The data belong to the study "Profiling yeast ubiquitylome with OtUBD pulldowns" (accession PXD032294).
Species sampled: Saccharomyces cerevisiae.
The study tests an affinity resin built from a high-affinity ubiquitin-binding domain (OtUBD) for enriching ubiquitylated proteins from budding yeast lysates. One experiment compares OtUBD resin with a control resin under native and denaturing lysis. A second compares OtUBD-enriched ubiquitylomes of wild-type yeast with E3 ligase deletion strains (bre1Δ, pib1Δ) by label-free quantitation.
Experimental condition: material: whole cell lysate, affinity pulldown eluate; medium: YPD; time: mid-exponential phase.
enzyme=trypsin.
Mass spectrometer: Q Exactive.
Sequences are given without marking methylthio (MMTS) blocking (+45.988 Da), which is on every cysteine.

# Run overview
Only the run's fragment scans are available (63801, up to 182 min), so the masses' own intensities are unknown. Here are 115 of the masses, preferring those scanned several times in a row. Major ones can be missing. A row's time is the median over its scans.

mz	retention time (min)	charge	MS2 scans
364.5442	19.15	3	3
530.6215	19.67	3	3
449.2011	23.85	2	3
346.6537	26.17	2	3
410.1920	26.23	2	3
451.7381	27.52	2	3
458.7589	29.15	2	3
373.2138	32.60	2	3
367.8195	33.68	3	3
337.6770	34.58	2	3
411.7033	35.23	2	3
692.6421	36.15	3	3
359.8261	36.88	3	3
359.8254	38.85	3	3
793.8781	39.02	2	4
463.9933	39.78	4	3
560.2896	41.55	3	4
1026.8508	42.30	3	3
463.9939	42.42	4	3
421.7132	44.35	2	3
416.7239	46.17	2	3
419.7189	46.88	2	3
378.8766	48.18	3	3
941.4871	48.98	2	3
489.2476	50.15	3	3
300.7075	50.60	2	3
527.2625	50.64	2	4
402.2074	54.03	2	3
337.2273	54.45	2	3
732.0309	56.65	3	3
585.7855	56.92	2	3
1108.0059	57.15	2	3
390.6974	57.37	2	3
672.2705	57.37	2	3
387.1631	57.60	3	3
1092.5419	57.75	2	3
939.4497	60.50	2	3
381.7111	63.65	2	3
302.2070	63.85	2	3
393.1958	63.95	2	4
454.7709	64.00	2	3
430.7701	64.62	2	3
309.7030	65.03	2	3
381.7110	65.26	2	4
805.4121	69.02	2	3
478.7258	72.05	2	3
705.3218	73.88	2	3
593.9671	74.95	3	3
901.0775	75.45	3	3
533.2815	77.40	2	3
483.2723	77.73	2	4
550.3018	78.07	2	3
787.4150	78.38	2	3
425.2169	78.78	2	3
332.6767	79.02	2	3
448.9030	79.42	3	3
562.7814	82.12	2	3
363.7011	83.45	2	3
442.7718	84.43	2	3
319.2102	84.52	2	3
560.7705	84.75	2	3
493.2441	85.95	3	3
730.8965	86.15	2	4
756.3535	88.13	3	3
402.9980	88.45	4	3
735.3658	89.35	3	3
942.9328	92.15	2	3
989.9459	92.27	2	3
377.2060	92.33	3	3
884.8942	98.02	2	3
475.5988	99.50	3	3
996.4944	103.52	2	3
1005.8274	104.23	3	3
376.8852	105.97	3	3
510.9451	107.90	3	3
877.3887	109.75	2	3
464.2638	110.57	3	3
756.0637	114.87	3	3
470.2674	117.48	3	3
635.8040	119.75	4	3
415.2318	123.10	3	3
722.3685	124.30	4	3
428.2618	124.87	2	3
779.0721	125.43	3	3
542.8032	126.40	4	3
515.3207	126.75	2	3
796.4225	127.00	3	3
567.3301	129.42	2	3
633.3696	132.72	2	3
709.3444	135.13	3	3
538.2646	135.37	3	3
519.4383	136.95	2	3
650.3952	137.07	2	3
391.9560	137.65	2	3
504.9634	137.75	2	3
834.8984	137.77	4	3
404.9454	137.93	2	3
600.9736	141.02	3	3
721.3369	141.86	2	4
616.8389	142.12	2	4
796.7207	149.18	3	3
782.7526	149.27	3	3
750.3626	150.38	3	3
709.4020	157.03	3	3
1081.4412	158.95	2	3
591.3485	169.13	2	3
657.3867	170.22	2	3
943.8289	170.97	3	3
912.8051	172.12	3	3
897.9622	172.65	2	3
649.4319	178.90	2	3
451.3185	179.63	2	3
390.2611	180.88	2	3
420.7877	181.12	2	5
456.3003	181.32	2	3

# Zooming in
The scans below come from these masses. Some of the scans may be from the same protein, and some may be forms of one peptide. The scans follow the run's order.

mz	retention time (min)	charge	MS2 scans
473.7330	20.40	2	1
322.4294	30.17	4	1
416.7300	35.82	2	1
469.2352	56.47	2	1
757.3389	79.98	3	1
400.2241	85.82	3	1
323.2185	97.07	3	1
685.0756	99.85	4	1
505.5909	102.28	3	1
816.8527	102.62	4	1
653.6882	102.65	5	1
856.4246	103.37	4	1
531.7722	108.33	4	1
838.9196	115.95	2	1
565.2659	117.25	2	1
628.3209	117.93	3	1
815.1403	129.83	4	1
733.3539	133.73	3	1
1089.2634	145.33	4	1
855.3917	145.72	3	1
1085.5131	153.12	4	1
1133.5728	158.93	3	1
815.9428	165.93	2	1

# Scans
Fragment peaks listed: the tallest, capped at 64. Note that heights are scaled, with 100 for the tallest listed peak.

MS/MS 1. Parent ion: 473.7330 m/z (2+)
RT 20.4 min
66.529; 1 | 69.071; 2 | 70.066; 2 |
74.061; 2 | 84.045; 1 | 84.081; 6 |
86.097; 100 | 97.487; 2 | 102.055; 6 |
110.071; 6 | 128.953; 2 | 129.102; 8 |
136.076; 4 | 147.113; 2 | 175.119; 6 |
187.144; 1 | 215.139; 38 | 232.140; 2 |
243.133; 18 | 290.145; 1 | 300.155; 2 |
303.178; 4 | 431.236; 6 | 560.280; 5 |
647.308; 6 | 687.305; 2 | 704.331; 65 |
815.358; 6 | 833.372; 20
Peak identities: {"immonium E-H2O": 84.05, "immonium L/I": 86.10, "immonium E": 102.06, "y1": 175.12, "a2": 215.14, "y2": 232.14, "b2": 243.13, "b3": 300.16, "y3": 303.18, "y4": 431.24, "y5": 560.28, "y6": 647.31, "y7-NH3": 687.31, "y7": 704.33, "y8-H2O": 815.36, "y8": 833.37}
Sequence: IEGSEQAGR - 99%
Protein: Uncharacterized protein TRE1 (TRE1, Q08919)

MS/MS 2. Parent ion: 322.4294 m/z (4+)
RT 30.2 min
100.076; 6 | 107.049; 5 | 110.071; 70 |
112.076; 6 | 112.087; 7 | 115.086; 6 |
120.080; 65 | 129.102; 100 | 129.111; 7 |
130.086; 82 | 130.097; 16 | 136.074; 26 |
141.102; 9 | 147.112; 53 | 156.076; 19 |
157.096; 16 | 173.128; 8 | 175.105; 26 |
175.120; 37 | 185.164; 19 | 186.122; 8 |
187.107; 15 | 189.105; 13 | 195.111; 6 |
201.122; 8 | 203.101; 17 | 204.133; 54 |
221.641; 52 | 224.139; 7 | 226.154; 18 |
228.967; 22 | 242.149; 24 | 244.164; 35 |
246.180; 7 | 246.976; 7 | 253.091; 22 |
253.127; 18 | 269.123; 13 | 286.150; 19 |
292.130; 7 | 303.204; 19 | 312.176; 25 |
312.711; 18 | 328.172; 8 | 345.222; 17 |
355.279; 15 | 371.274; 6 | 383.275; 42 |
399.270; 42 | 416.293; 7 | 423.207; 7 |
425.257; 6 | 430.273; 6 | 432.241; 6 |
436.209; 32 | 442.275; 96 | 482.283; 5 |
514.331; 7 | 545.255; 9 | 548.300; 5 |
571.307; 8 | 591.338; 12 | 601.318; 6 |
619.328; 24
Peak identities: {"immonium H": 110.07, "immonium R-NH3": 112.09, "y1-H2O": 129.10, "immonium R": 129.11, "y1-NH3": 130.09, "y1": 147.11, "y2-H2O": 186.12, "y2-NH3": 187.11, "b3-H2O++": 203.10, "y2": 204.13, "b2-NH3": 269.12, "b2": 286.15, "y3": 303.20, "b3": 423.21, "b7++": 436.21, "b5-H2O": 601.32, "b5": 619.33}
Sequence: ERHPVHDIVGK - 99%
Protein: Uncharacterized protein TRE1 (TRE1, Q08919)

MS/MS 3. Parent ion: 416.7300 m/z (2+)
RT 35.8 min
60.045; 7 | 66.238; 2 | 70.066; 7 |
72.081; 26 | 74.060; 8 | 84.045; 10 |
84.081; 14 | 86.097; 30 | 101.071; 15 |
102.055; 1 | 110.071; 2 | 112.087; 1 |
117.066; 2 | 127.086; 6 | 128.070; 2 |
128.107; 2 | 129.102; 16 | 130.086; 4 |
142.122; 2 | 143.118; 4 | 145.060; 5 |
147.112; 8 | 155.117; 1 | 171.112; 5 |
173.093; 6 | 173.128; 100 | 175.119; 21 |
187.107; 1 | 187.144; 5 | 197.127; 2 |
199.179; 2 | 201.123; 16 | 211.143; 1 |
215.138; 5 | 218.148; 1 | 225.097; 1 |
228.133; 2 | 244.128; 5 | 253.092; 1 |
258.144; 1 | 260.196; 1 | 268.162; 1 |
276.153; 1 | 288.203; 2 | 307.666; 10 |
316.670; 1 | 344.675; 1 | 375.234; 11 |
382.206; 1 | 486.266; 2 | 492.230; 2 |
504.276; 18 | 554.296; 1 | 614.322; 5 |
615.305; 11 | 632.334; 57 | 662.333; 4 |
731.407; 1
Peak identities: {"immonium S": 60.05, "immonium V": 72.08, "a1": 74.06, "immonium E-H2O": 84.05, "immonium L/I": 86.10, "immonium Q": 101.07, "immonium E": 102.06, "immonium R-NH3": 112.09, "a2": 173.13, "y1": 175.12, "b2": 201.12, "int. VQ": 228.13, "y4-NH3++": 244.13, "y2": 288.20, "y5-H2O++": 307.67, "y5++": 316.67, "y3": 375.23, "y4-H2O": 486.27, "y4": 504.28, "y5-H2O": 614.32, "y5-NH3": 615.31, "y5": 632.33, "y6": 731.41}
Sequence: TVQESLR - 99%
Protein: Alpha-1,2-mannosyltransferase MNN5 (MNN5, P46982)

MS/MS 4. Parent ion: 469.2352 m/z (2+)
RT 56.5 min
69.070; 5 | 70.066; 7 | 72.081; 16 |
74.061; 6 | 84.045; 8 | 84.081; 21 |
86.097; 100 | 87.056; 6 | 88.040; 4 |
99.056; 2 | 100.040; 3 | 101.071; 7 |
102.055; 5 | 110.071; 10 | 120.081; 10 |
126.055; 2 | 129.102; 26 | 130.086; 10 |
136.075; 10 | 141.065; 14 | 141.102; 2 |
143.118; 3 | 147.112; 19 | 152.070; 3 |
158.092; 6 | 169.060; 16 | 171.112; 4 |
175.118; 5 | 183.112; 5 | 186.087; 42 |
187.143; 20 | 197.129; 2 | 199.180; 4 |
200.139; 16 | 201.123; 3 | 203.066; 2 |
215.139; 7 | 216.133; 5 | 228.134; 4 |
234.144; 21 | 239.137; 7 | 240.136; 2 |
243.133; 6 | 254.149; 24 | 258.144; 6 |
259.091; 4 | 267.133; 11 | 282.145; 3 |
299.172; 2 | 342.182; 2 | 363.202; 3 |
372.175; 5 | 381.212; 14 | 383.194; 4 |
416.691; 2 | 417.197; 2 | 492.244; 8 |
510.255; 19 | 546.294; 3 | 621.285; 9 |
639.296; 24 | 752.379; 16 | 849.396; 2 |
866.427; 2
Peak identities: {"immonium E-H2O": 84.05, "immonium K-NH3": 84.08, "immonium L/I": 86.10, "immonium N": 87.06, "immonium E": 102.06, "immonium F": 120.08, "y1-H2O": 129.10, "y1-NH3": 130.09, "y1": 147.11, "a2": 158.09, "b2-NH3": 169.06, "b2": 186.09, "int. NI-CO": 200.14, "int. IE-CO": 215.14, "y2-H2O": 216.13, "int. NI": 228.13, "y2": 234.14, "int. IE": 243.13, "int. EE": 259.09, "b3-NH3": 282.15, "b3": 299.17, "y3-H2O": 363.20, "int. IEE": 372.18, "y3": 381.21, "y4-H2O": 492.24, "y4": 510.26, "y5-H2O": 621.29, "y5": 639.30, "y6": 752.38, "y7-NH3": 849.40, "y7": 866.43}
Sequence: ANIEEFSK - 99%
Protein: Alpha-1,2-mannosyltransferase MNN5 (MNN5, P46982)

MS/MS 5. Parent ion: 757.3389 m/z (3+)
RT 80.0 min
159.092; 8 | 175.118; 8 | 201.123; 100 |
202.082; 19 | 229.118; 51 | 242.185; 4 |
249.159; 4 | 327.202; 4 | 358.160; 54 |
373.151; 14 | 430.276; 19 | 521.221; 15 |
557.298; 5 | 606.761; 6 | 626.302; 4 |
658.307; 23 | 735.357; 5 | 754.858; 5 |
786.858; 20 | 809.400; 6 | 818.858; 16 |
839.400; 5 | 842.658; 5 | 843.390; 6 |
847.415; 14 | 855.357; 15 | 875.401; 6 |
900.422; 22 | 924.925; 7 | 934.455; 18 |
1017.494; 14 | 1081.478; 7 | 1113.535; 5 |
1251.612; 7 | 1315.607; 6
Peak identities: {"y1": 175.12, "a2": 201.12, "b2": 229.12, "b3": 358.16, "y4": 430.28, "b4": 521.22, "y13-CH4SO++": 626.30, "y13++": 658.31, "y16-CH4SO++": 786.86, "y16++": 818.86, "y9": 847.42, "y17++": 875.40, "y10": 934.46, "y11-CH4SO": 1017.49, "y11": 1081.48, "y13": 1315.61}
Sequence: DLEYISSM(ox)PHM(ox)SGTSGDAAIR - 99%
Protein: Uncharacterized protein TRE1 (TRE1, Q08919)

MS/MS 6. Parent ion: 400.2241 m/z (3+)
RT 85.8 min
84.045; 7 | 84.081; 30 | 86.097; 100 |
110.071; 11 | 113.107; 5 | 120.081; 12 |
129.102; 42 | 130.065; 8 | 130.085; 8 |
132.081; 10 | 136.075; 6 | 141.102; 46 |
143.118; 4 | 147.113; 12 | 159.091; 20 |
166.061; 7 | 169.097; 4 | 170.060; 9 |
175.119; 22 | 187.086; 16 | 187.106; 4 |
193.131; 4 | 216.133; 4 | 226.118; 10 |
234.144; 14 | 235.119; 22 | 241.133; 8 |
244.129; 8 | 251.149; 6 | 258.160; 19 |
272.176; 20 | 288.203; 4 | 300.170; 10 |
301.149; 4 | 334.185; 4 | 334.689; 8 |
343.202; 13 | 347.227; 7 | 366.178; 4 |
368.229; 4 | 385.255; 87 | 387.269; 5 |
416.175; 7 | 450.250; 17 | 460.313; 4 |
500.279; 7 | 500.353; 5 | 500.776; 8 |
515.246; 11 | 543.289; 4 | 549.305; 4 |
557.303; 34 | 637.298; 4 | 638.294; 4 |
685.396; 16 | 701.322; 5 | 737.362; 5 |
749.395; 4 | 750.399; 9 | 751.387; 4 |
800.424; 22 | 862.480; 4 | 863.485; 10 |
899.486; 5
Peak identities: {"immonium K-NH3": 84.08, "immonium L/I": 86.10, "immonium W": 159.09, "y1": 175.12, "y3++": 193.13, "int. DK-CO": 216.13, "int. DK": 244.13, "a2": 272.18, "y2": 288.20, "b2": 300.17, "int. DKG": 301.15, "y6-NH3++": 334.69, "y6++": 343.20, "y3-NH3": 368.23, "y3": 385.26, "int. DKGD": 416.18, "y8++": 450.25, "y4": 500.28, "y9++": 543.29, "y5": 557.30, "y6": 685.40, "y7": 800.42, "y8": 899.49}
Sequence: LWVDKGDPLR - 99%
Protein: Uncharacterized protein TRE1 (TRE1, Q08919)
Probably mixed in: VPHLSSDLLSK [z=3] - y1 147.11, y2 234.14, b3 334.19, y3 347.23, y4 460.31, y8 862.48

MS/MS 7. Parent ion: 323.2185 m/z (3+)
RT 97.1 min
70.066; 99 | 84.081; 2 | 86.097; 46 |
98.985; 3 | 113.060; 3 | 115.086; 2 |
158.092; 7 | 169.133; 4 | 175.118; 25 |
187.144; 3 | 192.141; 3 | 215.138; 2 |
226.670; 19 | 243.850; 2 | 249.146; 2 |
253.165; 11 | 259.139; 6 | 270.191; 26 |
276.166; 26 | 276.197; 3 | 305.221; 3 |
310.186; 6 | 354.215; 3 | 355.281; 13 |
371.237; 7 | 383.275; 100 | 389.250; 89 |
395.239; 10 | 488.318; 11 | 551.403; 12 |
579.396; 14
Peak identities: {"immonium P": 70.07, "immonium L/I": 86.10, "y1-NH3": 158.09, "y1": 175.12, "int. LT-CO": 187.14, "b3++": 192.14, "int. LT": 215.14, "b2-NH3": 253.17, "y2-NH3": 259.14, "b2": 270.19, "y2": 276.17, "a3": 355.28, "y3-H2O": 371.24, "b3": 383.28, "y3": 389.25, "y4": 488.32, "a5": 551.40, "b5": 579.40}
Sequence: LRLPVLTR - 99%
Protein: Alpha-1,2-mannosyltransferase MNN5 (MNN5, P46982)

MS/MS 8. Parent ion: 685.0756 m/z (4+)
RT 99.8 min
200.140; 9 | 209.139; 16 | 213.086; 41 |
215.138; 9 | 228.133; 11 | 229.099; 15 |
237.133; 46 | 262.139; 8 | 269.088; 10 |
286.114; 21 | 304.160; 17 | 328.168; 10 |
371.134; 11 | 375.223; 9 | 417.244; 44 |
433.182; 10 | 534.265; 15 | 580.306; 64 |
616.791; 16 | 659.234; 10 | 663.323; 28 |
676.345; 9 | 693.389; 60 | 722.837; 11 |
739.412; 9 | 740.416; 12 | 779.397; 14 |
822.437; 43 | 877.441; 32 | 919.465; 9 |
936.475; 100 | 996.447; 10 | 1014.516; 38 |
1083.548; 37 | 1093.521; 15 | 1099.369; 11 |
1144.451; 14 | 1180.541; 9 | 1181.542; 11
Peak identities: {"a2": 209.14, "b4-H2O++": 215.14, "b2": 237.13, "y2": 262.14, "y3": 375.22, "b10-H2O++": 534.27, "b11++": 616.79, "b13++": 722.84, "y8": 877.44, "y10": 1093.52, "y11": 1180.54, "y11 iso1": 1181.54}
Sequence: HVPLHDLDGTM(ox)PDLSSESGQMVIDK - 90%
Protein: Alpha-1,2-mannosyltransferase MNN5 (MNN5, P46982)

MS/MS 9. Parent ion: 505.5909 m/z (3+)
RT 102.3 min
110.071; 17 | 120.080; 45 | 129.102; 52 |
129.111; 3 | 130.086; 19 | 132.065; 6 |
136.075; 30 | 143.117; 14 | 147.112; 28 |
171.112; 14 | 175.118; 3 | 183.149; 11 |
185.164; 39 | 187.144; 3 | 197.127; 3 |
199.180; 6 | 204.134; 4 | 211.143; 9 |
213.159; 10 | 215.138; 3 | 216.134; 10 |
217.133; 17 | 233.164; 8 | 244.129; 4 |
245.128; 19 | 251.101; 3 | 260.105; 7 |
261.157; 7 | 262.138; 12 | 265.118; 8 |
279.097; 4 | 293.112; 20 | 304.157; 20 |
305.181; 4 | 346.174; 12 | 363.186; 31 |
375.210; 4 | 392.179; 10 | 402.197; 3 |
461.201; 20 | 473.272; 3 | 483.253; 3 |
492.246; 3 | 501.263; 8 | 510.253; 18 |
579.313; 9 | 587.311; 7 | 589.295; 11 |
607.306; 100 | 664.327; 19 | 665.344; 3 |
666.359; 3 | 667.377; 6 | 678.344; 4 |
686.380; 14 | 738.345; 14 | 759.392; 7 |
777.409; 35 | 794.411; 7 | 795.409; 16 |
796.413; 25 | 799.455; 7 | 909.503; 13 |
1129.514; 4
Peak identities: {"immonium F": 120.08, "y1-H2O": 129.10, "y1-NH3": 130.09, "immonium Y": 136.08, "a2": 143.12, "y1": 147.11, "b2": 171.11, "int. SK": 216.13, "int. PF-CO": 217.13, "y2-H2O": 244.13, "int. PF": 245.13, "int. DY-CO": 251.10, "y2": 262.14, "int. DY": 279.10, "y5++": 304.16, "int. PFT": 346.17, "y3": 363.19, "int. DYL": 392.18, "int. ASKD": 402.20, "int. PFTD": 461.20, "a5": 473.27, "b5-H2O": 483.25, "y4-H2O": 492.25, "b5": 501.26, "y4": 510.25, "y5-H2O": 589.30, "y5": 607.31, "b6": 664.33, "y6": 738.35, "b7": 777.41, "y9": 1129.51}
Sequence: VASKDYLMPFTDK - 99%
Protein: Probable mannosyltransferase KTR3 (KTR3, P38130)

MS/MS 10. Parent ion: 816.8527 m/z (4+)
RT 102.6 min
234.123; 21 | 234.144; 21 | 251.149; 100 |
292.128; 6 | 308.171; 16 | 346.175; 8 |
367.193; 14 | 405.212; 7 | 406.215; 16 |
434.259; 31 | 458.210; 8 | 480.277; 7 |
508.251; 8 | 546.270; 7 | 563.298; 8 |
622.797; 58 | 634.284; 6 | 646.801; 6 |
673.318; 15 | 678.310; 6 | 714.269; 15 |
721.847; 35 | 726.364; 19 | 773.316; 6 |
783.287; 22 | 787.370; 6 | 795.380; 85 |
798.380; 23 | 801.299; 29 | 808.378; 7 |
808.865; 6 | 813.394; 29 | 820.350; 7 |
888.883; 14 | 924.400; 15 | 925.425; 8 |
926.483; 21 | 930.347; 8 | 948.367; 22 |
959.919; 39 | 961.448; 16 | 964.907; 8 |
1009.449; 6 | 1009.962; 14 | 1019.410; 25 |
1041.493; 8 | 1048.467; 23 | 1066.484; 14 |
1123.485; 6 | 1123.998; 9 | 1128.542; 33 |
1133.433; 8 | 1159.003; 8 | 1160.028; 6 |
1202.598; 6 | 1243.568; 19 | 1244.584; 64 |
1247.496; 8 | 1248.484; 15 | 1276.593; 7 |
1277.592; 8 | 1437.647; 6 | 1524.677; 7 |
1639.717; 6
Peak identities: {"y2": 234.14, "b2": 251.15, "b3": 308.17, "y4": 434.26, "b5": 508.25, "y5-NH3": 546.27, "y5": 563.30, "y19+++": 673.32, "b7": 714.27, "y6": 726.36, "b8-H2O": 783.29, "y7-H2O": 795.38, "b8": 801.30, "y7": 813.39, "y15++": 820.35, "y16++": 888.88, "y17++": 924.40, "y8": 926.48, "b9-H2O": 930.35, "b9": 948.37, "y18++": 959.92, "y19++": 1009.45, "b10": 1019.41, "y9": 1041.49, "y20++": 1066.48, "y21++": 1123.49, "y10": 1128.54, "b11": 1133.43, "y22++": 1159.00, "y11": 1243.57, "b12": 1247.50, "y13": 1437.65, "y14": 1524.68, "y15": 1639.72}
Sequence: LHGAEGCSFANNVAAHDSGHDSDLSYESLSK - 99%
Protein: Alpha-1,2-mannosyltransferase MNN5 (MNN5, P46982)

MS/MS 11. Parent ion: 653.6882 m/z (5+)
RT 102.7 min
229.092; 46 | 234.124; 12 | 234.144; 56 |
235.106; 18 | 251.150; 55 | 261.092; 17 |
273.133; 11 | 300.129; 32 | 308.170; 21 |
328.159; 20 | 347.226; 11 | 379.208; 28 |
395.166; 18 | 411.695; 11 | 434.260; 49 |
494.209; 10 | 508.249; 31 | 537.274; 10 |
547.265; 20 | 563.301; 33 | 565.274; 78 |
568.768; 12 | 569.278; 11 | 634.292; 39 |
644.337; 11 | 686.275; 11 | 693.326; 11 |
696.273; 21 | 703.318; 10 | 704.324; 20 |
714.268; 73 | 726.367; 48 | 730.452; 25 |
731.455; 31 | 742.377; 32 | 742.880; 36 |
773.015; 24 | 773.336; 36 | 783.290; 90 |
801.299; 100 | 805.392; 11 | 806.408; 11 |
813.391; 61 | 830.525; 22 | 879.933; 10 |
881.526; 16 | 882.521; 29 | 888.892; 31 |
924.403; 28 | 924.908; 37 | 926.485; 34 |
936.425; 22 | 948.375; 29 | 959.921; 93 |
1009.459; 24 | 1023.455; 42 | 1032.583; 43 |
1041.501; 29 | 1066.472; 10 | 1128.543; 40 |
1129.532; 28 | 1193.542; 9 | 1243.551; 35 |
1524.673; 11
Same neutral mass as scan 10, at another charge and at about the same time. Shared peaks include that scan's y10, y11, y14, y16++, y17++, y18++, y19++ and y20++.
Peak identities: {"int. NN": 229.09, "y2": 234.14, "int. SF": 235.11, "b2": 251.15, "int. ANN": 300.13, "b3": 308.17, "int. NNV": 328.16, "y3": 347.23, "b4": 379.21, "int. HGAE": 395.17, "y4": 434.26, "b5": 508.25, "a6": 537.27, "b6-H2O": 547.27, "y5": 563.30, "b6": 565.27, "a7": 686.28, "b7": 714.27, "y6": 726.37, "y22+++": 773.02, "b8-H2O": 783.29, "b8": 801.30, "y7": 813.39, "y16++": 888.89, "y17++": 924.40, "y17++ iso1": 924.91, "y8": 926.49, "b9": 948.38, "y18++": 959.92, "y19++": 1009.46, "y9": 1041.50, "y20++": 1066.47, "y10": 1128.54, "y11": 1243.55, "y14": 1524.67}
Sequence: LHGAEGCSFANNVAAHDSGHDSDLSYESLSK - 99%
Protein: Alpha-1,2-mannosyltransferase MNN5 (MNN5, P46982)

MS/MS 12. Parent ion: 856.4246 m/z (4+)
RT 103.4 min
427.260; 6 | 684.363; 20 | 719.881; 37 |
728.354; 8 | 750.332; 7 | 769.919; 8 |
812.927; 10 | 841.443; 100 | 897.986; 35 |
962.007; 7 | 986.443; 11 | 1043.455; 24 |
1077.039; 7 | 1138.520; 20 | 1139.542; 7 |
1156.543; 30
Peak identities: {"b5": 427.26, "y14++": 684.36, "y15++": 719.88, "b8": 728.35, "b15++": 750.33, "y17++": 812.93, "y8": 841.44, "y19++": 897.99, "y20++": 962.01, "b10": 986.44, "b11": 1043.46, "b12-H2O": 1138.52, "b12": 1156.54}
Sequence: KGLAGGEDEEGLNNDQIGSVATSGIPARPAGGMPR with an M+1 precursor - 85%
Protein: Na(+)/H(+) antiporter (NHA1, Q99271)

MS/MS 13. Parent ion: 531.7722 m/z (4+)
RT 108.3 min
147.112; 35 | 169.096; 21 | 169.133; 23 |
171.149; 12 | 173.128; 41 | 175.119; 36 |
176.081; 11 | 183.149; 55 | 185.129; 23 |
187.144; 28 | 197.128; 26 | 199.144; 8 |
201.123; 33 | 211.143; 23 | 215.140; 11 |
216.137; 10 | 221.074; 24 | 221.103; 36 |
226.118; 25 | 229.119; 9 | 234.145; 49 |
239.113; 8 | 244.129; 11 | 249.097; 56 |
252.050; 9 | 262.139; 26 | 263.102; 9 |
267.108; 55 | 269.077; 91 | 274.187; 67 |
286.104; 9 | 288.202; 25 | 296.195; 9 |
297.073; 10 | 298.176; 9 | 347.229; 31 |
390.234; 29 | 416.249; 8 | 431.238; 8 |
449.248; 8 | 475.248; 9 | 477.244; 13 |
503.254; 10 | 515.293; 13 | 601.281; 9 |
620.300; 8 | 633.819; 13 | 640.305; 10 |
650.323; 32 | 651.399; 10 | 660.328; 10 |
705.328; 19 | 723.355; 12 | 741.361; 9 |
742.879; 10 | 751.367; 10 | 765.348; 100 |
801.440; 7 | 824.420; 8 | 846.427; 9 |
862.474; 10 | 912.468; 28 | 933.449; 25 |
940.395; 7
Peak identities: {"y1": 147.11, "a2": 239.11, "y2-H2O": 244.13, "b2-H2O": 249.10, "y2": 262.14, "b2": 267.11, "y3": 390.23, "a4": 449.25, "b4": 477.24, "y10-H2O++": 633.82, "b5": 640.31, "b6": 741.36, "y12++": 742.88, "y13++": 824.42}
Sequence: EHPIYTVEDKFDFIKDK - 99%
Protein: Uncharacterized protein TRE1 (TRE1, Q08919)

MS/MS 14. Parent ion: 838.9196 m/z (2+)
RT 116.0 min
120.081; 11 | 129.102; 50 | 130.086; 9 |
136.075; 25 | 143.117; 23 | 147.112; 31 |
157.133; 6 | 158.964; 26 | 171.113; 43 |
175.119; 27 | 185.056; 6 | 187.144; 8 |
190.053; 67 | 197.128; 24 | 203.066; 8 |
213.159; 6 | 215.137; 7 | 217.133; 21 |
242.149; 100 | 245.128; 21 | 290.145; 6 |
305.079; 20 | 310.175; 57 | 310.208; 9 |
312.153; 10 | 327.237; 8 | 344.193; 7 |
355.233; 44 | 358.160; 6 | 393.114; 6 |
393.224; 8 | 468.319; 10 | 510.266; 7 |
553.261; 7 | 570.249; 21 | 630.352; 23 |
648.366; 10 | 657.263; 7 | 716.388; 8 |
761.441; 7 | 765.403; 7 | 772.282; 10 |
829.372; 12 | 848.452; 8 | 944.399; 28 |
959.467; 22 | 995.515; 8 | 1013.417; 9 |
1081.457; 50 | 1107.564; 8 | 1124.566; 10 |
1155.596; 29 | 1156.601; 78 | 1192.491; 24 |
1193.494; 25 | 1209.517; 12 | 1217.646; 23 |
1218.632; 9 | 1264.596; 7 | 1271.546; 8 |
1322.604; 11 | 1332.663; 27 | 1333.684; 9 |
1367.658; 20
Peak identities: {"immonium F": 120.08, "y1-H2O": 129.10, "y1-NH3": 130.09, "immonium Y": 136.08, "a2": 143.12, "y1": 147.11, "b2": 171.11, "b3": 242.15, "y2": 310.18, "a4": 327.24, "b4": 355.23, "b5": 468.32, "y4": 553.26, "y6": 829.37, "b8": 848.45, "y7": 944.40, "y8": 1081.46, "b10": 1124.57, "y9-NH3": 1192.49, "y9-NH3 iso1": 1193.49, "y9": 1209.52, "y10": 1322.60, "b12": 1367.66}
Sequence: GLALLQHDFEQDYK - 99%
Protein: Alpha-1,2-mannosyltransferase MNN5 (MNN5, P46982)

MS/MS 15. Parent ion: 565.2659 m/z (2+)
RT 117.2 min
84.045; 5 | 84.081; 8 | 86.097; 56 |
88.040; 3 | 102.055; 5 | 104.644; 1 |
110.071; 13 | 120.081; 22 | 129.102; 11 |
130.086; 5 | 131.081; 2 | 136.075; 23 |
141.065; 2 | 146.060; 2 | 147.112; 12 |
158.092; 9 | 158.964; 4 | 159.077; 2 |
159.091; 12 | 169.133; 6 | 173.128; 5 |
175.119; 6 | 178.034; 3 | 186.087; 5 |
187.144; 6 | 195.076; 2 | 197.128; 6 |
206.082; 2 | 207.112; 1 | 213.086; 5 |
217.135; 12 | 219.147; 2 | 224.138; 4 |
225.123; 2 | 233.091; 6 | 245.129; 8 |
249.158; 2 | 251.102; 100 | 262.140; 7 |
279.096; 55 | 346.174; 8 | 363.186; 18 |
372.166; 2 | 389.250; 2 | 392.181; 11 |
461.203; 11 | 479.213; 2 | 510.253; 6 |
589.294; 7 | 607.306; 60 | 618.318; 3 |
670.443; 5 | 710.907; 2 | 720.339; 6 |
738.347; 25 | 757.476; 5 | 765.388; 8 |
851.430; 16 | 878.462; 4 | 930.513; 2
Against scan 9, this peptide measures about 385.23 Da lighter. The peaks in common include that scan's y1, y2, y3, y4, y5 and y6. Shifted by that mass: that scan's b6 to 279.10 (b2 here), b7 to 392.18 (b3 here).
Peak identities: {"immonium K-NH3": 84.08, "immonium L/I": 86.10, "a1": 88.04, "immonium F": 120.08, "y1-H2O": 129.10, "y1-NH3": 130.09, "immonium Y": 136.08, "y1": 147.11, "int. LM-CO": 217.14, "int. LM": 245.13, "a2": 251.10, "y2": 262.14, "b2": 279.10, "int. PFT": 346.17, "y3": 363.19, "b3": 392.18, "int. PFTD": 461.20, "y4": 510.25, "y5-H2O": 589.29, "y5": 607.31, "y6-H2O": 720.34, "y6": 738.35, "y7": 851.43}
Sequence: DYLMPFTDK - 99%
Protein: Probable mannosyltransferase KTR3 (KTR3, P38130)

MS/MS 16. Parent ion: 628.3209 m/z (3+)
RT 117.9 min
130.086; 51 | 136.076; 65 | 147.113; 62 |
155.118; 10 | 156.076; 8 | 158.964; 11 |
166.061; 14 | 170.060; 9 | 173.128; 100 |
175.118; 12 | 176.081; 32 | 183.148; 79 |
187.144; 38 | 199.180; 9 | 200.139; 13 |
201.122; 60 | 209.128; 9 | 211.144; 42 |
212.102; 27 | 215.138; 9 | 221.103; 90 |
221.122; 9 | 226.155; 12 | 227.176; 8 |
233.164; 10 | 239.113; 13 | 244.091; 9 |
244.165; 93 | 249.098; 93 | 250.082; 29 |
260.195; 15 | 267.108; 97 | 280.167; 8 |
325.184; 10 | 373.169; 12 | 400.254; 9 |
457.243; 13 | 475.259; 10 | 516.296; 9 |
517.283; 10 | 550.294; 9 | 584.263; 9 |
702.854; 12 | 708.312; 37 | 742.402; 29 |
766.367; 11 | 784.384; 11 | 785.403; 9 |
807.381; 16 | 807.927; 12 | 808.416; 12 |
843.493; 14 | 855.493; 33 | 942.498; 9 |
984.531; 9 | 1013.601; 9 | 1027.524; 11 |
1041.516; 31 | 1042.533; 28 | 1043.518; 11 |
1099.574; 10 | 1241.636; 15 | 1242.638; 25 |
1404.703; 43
Peak identities: {"y1-NH3": 130.09, "immonium Y": 136.08, "y1": 147.11, "a2": 239.11, "b2-H2O": 249.10, "y2": 260.20, "b2": 267.11, "int. EDK": 373.17, "y11++": 702.85, "y13++": 807.93, "y8": 1041.52, "y10": 1241.64, "y10 iso1": 1242.64, "y11": 1404.70}
Sequence: EHPIYTVEDKFDFIK with an M+2 precursor - 85%
Protein: Uncharacterized protein TRE1 (TRE1, Q08919)

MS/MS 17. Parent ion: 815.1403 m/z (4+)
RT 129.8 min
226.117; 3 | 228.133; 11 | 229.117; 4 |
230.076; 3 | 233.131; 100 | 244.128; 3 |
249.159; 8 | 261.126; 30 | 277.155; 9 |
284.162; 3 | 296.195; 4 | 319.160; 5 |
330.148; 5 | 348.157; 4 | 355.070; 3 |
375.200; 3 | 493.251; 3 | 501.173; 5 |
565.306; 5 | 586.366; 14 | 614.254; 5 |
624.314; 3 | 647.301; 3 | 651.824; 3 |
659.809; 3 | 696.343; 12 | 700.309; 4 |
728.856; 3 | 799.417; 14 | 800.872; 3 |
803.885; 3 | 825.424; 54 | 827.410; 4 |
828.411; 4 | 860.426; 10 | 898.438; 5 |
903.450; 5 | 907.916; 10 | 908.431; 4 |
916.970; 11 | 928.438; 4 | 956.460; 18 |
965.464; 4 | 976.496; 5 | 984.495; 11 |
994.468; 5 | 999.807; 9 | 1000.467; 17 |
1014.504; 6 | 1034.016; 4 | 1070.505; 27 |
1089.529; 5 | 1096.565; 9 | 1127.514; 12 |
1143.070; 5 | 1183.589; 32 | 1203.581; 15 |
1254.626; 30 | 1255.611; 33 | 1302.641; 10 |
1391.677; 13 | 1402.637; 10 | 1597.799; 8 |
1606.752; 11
Peak identities: {"int. LN": 228.13, "a2": 233.13, "int. DK": 244.13, "b2": 261.13, "b3-CH4SO": 284.16, "b3-H2O": 330.15, "b3": 348.16, "y4": 565.31, "y11++": 696.34, "y6": 825.42, "y7": 956.46, "y17++": 976.50, "y28+++": 999.81, "y18++": 1034.02, "y8": 1070.51, "y19-NH3++": 1089.53, "y9": 1183.59, "y10": 1254.63, "y11": 1391.68}
Sequence: M(ox)ISQGTAGEGDKDTFVAAAHALNMPYYQVR - 90%
Protein: Alpha-1,2-mannosyltransferase MNN5 (MNN5, P46982)

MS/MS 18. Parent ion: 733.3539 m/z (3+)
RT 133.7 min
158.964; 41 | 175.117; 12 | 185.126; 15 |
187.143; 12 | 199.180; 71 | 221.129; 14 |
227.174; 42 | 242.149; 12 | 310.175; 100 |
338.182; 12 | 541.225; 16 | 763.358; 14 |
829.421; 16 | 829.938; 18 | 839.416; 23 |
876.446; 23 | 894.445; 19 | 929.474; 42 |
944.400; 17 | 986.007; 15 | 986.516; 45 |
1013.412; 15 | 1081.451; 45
Compared with scan 14, this peptide measures about 521.22 Da heavier. Shared peaks include that scan's y2, y7 and y8. Shifted by that mass: scan 14's b3 to 763.36 (b7 here), b4 to 876.45 (b8 here).
Peak identities: {"int. GLA": 242.15, "y2": 310.18, "y8++": 541.23, "b7": 763.36, "b8": 876.45, "y15-NH3++": 894.45, "y7": 944.40, "y8": 1081.45}
Sequence: DDYKGLALLQHDFEQDYK - 90%
Protein: Alpha-1,2-mannosyltransferase MNN5 (MNN5, P46982)

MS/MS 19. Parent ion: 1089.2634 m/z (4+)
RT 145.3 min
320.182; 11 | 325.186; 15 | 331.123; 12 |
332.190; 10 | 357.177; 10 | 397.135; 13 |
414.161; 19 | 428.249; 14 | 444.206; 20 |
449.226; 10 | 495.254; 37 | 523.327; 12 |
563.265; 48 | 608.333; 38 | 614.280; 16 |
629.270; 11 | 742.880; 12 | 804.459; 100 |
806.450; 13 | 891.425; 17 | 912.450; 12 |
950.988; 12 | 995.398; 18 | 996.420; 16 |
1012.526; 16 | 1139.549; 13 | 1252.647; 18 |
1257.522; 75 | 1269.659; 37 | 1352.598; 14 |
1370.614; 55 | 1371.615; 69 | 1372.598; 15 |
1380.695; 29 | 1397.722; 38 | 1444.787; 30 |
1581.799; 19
Peak identities: {"int. PLN": 325.19, "y3": 332.19, "int. LNE": 357.18, "y4": 495.25, "y5": 608.33, "b11++": 629.27, "y7": 804.46, "y30+++": 1139.55, "b11": 1257.52, "b12-H2O": 1352.60, "b12": 1370.61, "b12 iso1": 1371.62}
Sequence: VYSKDDTEGFDIPLNEENFNPM(ox)SHN(deam)GQLNNIPVIYANK - 20%; VYSKDDTEGFDIPLNEENFNPM(ox)SHNGQLNN(deam)IPVIYANK - 10%; VYSKDDTEGFDIPLNEENFNPM(ox)SHNGQLNNIPVIYANK with an M+1 precursor - 5%; VYSKDDTEGFDIPLNEENFNPM(ox)SHNGQLN(deam)NIPVIYANK - 5%
A deamidated peptide is hard to tell from a heavier isotope of the unmodified one.
Protein: Uncharacterized protein TRE1 (TRE1, Q08919), if the peptide is right

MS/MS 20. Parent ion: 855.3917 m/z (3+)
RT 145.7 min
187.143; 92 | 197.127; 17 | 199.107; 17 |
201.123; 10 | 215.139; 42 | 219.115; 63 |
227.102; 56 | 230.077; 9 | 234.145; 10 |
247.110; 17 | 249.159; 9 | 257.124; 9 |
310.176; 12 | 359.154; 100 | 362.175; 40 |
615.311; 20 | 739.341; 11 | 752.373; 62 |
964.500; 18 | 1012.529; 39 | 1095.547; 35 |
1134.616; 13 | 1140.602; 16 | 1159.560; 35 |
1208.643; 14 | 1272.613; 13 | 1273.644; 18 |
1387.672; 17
Peak identities: {"a2": 187.14, "b2-H2O": 197.13, "b2": 215.14, "int. M(ox)V-CO": 219.12, "int. ND": 230.08, "int. M(ox)V": 247.11, "y2": 310.18, "b3": 362.18, "y5": 615.31, "y6": 752.37, "y8": 1012.53, "y9": 1159.56, "y10-CH4SO": 1208.64, "y11": 1387.67}
Sequence: TLM(ox)VNDDGSDLDIM(ox)FIHASFYK - 90%
Protein: Alpha-1,2-mannosyltransferase MNN5 (MNN5, P46982)

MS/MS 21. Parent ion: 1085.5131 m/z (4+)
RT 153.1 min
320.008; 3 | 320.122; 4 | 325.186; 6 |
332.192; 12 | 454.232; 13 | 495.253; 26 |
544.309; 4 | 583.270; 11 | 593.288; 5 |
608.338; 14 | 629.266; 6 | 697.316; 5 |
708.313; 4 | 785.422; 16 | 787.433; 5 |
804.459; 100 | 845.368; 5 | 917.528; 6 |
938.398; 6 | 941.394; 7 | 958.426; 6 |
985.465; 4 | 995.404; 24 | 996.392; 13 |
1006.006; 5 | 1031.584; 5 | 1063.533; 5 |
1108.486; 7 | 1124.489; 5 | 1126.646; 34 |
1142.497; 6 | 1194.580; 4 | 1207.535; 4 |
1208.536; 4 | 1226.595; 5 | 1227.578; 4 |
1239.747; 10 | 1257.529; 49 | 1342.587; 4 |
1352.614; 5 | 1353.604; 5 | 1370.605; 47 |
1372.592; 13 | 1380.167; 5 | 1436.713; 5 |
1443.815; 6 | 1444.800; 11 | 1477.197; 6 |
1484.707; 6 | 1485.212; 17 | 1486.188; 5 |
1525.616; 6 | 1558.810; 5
Peak identities: {"int. GFD": 320.12, "int. PLN": 325.19, "y3": 332.19, "y4": 495.25, "int. PVIYA": 544.31, "int. PLNEE": 583.27, "b5": 593.29, "y5": 608.34, "b11++": 629.27, "int. PLNEEN": 697.32, "b6": 708.31, "y7-NH3": 787.43, "y7": 804.46, "y8": 917.53, "b8": 938.40, "y18++": 1006.01, "y9": 1031.58, "b10-H2O": 1124.49, "b10": 1142.50, "b11": 1257.53, "b12-H2O": 1352.61, "b12": 1370.61, "y26++": 1484.71, "y26++ iso1": 1485.21, "y14": 1558.81}
Sequence: VYSKDDTEGFDIPLNEENFNPMSHN(deam)GQLNNIPVIYANK with an M+1 precursor - 70%; VYSKDDTEGFDIPLNEENFNPMSHNGQLN(deam)NIPVIYANK with an M+1 precursor - 15%
Protein: Uncharacterized protein TRE1 (TRE1, Q08919)

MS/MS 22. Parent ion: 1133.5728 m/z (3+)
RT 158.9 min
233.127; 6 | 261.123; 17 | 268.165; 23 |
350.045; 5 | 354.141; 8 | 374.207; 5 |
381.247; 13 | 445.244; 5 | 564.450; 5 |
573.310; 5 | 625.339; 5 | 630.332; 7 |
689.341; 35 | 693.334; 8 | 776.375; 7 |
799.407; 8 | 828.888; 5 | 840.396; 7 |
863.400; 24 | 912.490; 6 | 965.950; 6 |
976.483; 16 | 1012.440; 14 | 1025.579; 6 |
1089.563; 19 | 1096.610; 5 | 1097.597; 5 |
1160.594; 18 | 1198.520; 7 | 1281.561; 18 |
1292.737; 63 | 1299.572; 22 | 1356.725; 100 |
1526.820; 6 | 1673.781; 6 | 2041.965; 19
Peak identities: {"int. PY-CO": 233.13, "int. PY": 261.12, "int. GIP": 268.17, "int. PYL": 374.21, "int. IPVA": 381.25, "int. PYLA": 445.24, "y6-CH4SO": 625.34, "y12++": 630.33, "y6": 689.34, "b6": 693.33, "y7": 776.38, "y8-CH4SO": 799.41, "b7": 840.40, "y8": 863.40, "y9-CH4SO": 912.49, "y9": 976.48, "b9": 1012.44, "y10": 1089.56, "y11-CH4SO": 1096.61, "y11": 1160.59, "b10": 1198.52, "b11-H2O": 1281.56, "b11": 1299.57, "y13": 1356.73, "y15": 1526.82, "b18": 2041.97}
Sequence: VDNVHQFGDWTPYLAQGIPVAIISSPGVM(ox)NR with an M+1 precursor - 80%; VDNVHQFGDWTPYLAQGIPVAIISSP(ox)GVMNR with an M+1 precursor - 5%
The fragments leave the site open.
Protein: Uncharacterized protein TRE1 (TRE1, Q08919)

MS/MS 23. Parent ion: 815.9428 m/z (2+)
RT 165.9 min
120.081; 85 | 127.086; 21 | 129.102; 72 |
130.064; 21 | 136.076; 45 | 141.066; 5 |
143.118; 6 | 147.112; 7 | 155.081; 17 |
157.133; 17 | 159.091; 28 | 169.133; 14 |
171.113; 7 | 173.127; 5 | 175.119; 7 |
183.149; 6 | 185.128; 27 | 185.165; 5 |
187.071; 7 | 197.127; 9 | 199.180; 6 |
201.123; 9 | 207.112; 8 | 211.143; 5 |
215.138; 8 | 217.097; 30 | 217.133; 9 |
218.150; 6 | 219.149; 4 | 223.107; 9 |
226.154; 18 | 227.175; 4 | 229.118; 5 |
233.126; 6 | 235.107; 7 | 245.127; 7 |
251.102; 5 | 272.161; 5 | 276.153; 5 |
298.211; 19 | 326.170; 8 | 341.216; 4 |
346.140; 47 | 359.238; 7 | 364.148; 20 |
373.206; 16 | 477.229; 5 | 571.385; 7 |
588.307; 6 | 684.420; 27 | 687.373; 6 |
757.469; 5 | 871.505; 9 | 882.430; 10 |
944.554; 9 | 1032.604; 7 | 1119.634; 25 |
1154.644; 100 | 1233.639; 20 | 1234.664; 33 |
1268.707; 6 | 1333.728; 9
Peak identities: {"immonium F": 120.08, "immonium W": 159.09, "y1": 175.12, "a2": 207.11, "b2-H2O": 217.10, "b2": 235.11, "b3-H2O": 346.14, "y3": 359.24, "b3": 364.15, "b4": 477.23, "y5": 571.39, "y6": 757.47, "y7": 871.51, "y9": 1154.64}
Sequence: FSELPWNWLVLAR - 99%
Protein: DNA replication complex GINS protein PSF2 (PSF2, P40359)

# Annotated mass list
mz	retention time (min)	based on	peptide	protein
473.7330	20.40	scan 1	IEGSEQAGR	TRE1
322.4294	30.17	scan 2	ERHPVHDIVGK	TRE1
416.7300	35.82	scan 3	TVQESLR	MNN5
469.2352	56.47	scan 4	ANIEEFSK	MNN5
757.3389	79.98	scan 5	DLEYISSM(ox)PHM(ox)SGTSGDAAIR	TRE1
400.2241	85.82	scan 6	LWVDKGDPLR	TRE1
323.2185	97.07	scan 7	LRLPVLTR	MNN5
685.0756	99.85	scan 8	HVPLHDLDGTM(ox)PDLSSESGQMVIDK	MNN5
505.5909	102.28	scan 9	VASKDYLMPFTDK	KTR3
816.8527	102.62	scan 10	LHGAEGCSFANNVAAHDSGHDSDLSYESLSK	MNN5
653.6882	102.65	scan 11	LHGAEGCSFANNVAAHDSGHDSDLSYESLSK	MNN5
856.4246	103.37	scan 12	KGLAGGEDEEGLNNDQIGSVATSGIPARPAGGMPR with an M+1 precursor	NHA1
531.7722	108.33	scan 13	EHPIYTVEDKFDFIKDK	TRE1
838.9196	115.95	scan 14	GLALLQHDFEQDYK	MNN5
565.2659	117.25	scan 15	DYLMPFTDK	KTR3
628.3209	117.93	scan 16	EHPIYTVEDKFDFIK with an M+2 precursor	TRE1
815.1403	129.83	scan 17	M(ox)ISQGTAGEGDKDTFVAAAHALNMPYYQVR	MNN5
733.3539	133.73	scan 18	DDYKGLALLQHDFEQDYK	MNN5
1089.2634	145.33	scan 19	VYSKDDTEGFDIPLNEENFNPM(ox)SHN(deam)GQLNNIPVIYANK (only a guess)	TRE1, if the peptide is right
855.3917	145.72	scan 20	TLM(ox)VNDDGSDLDIM(ox)FIHASFYK	MNN5
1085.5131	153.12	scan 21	VYSKDDTEGFDIPLNEENFNPMSHN(deam)GQLNNIPVIYANK with an M+1 precursor (uncertain)	TRE1
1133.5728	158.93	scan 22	VDNVHQFGDWTPYLAQGIPVAIISSPGVM(ox)NR with an M+1 precursor (site uncertain)	TRE1
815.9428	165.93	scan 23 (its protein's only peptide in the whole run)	FSELPWNWLVLAR	PSF2 (rests on one peptide)

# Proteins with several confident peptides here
- Scans 1, 2, 5, 6, 13, 16, 21 and 22: 8 peptides of Uncharacterized protein TRE1 (TRE1, Q08919). These scans cover residues 164-184, 218-255, 400-419, 539-586 and 723-732 of its 783 residues. Scan 19 may belong here too.
- Scans 3, 4, 7, 8, 10, 11, 14, 17, 18 and 20: 9 peptides of Alpha-1,2-mannosyltransferase MNN5 (MNN5, P46982). These scans cover residues 41-48, 78-108, 115-121, 332-356, 380-409, 422-439, 450-457 and 471-492 of its 586 residues.
- Scans 9 and 15: 2 peptides of Probable mannosyltransferase KTR3 (KTR3, P38130). These scans cover residues 60-72 of its 404 residues.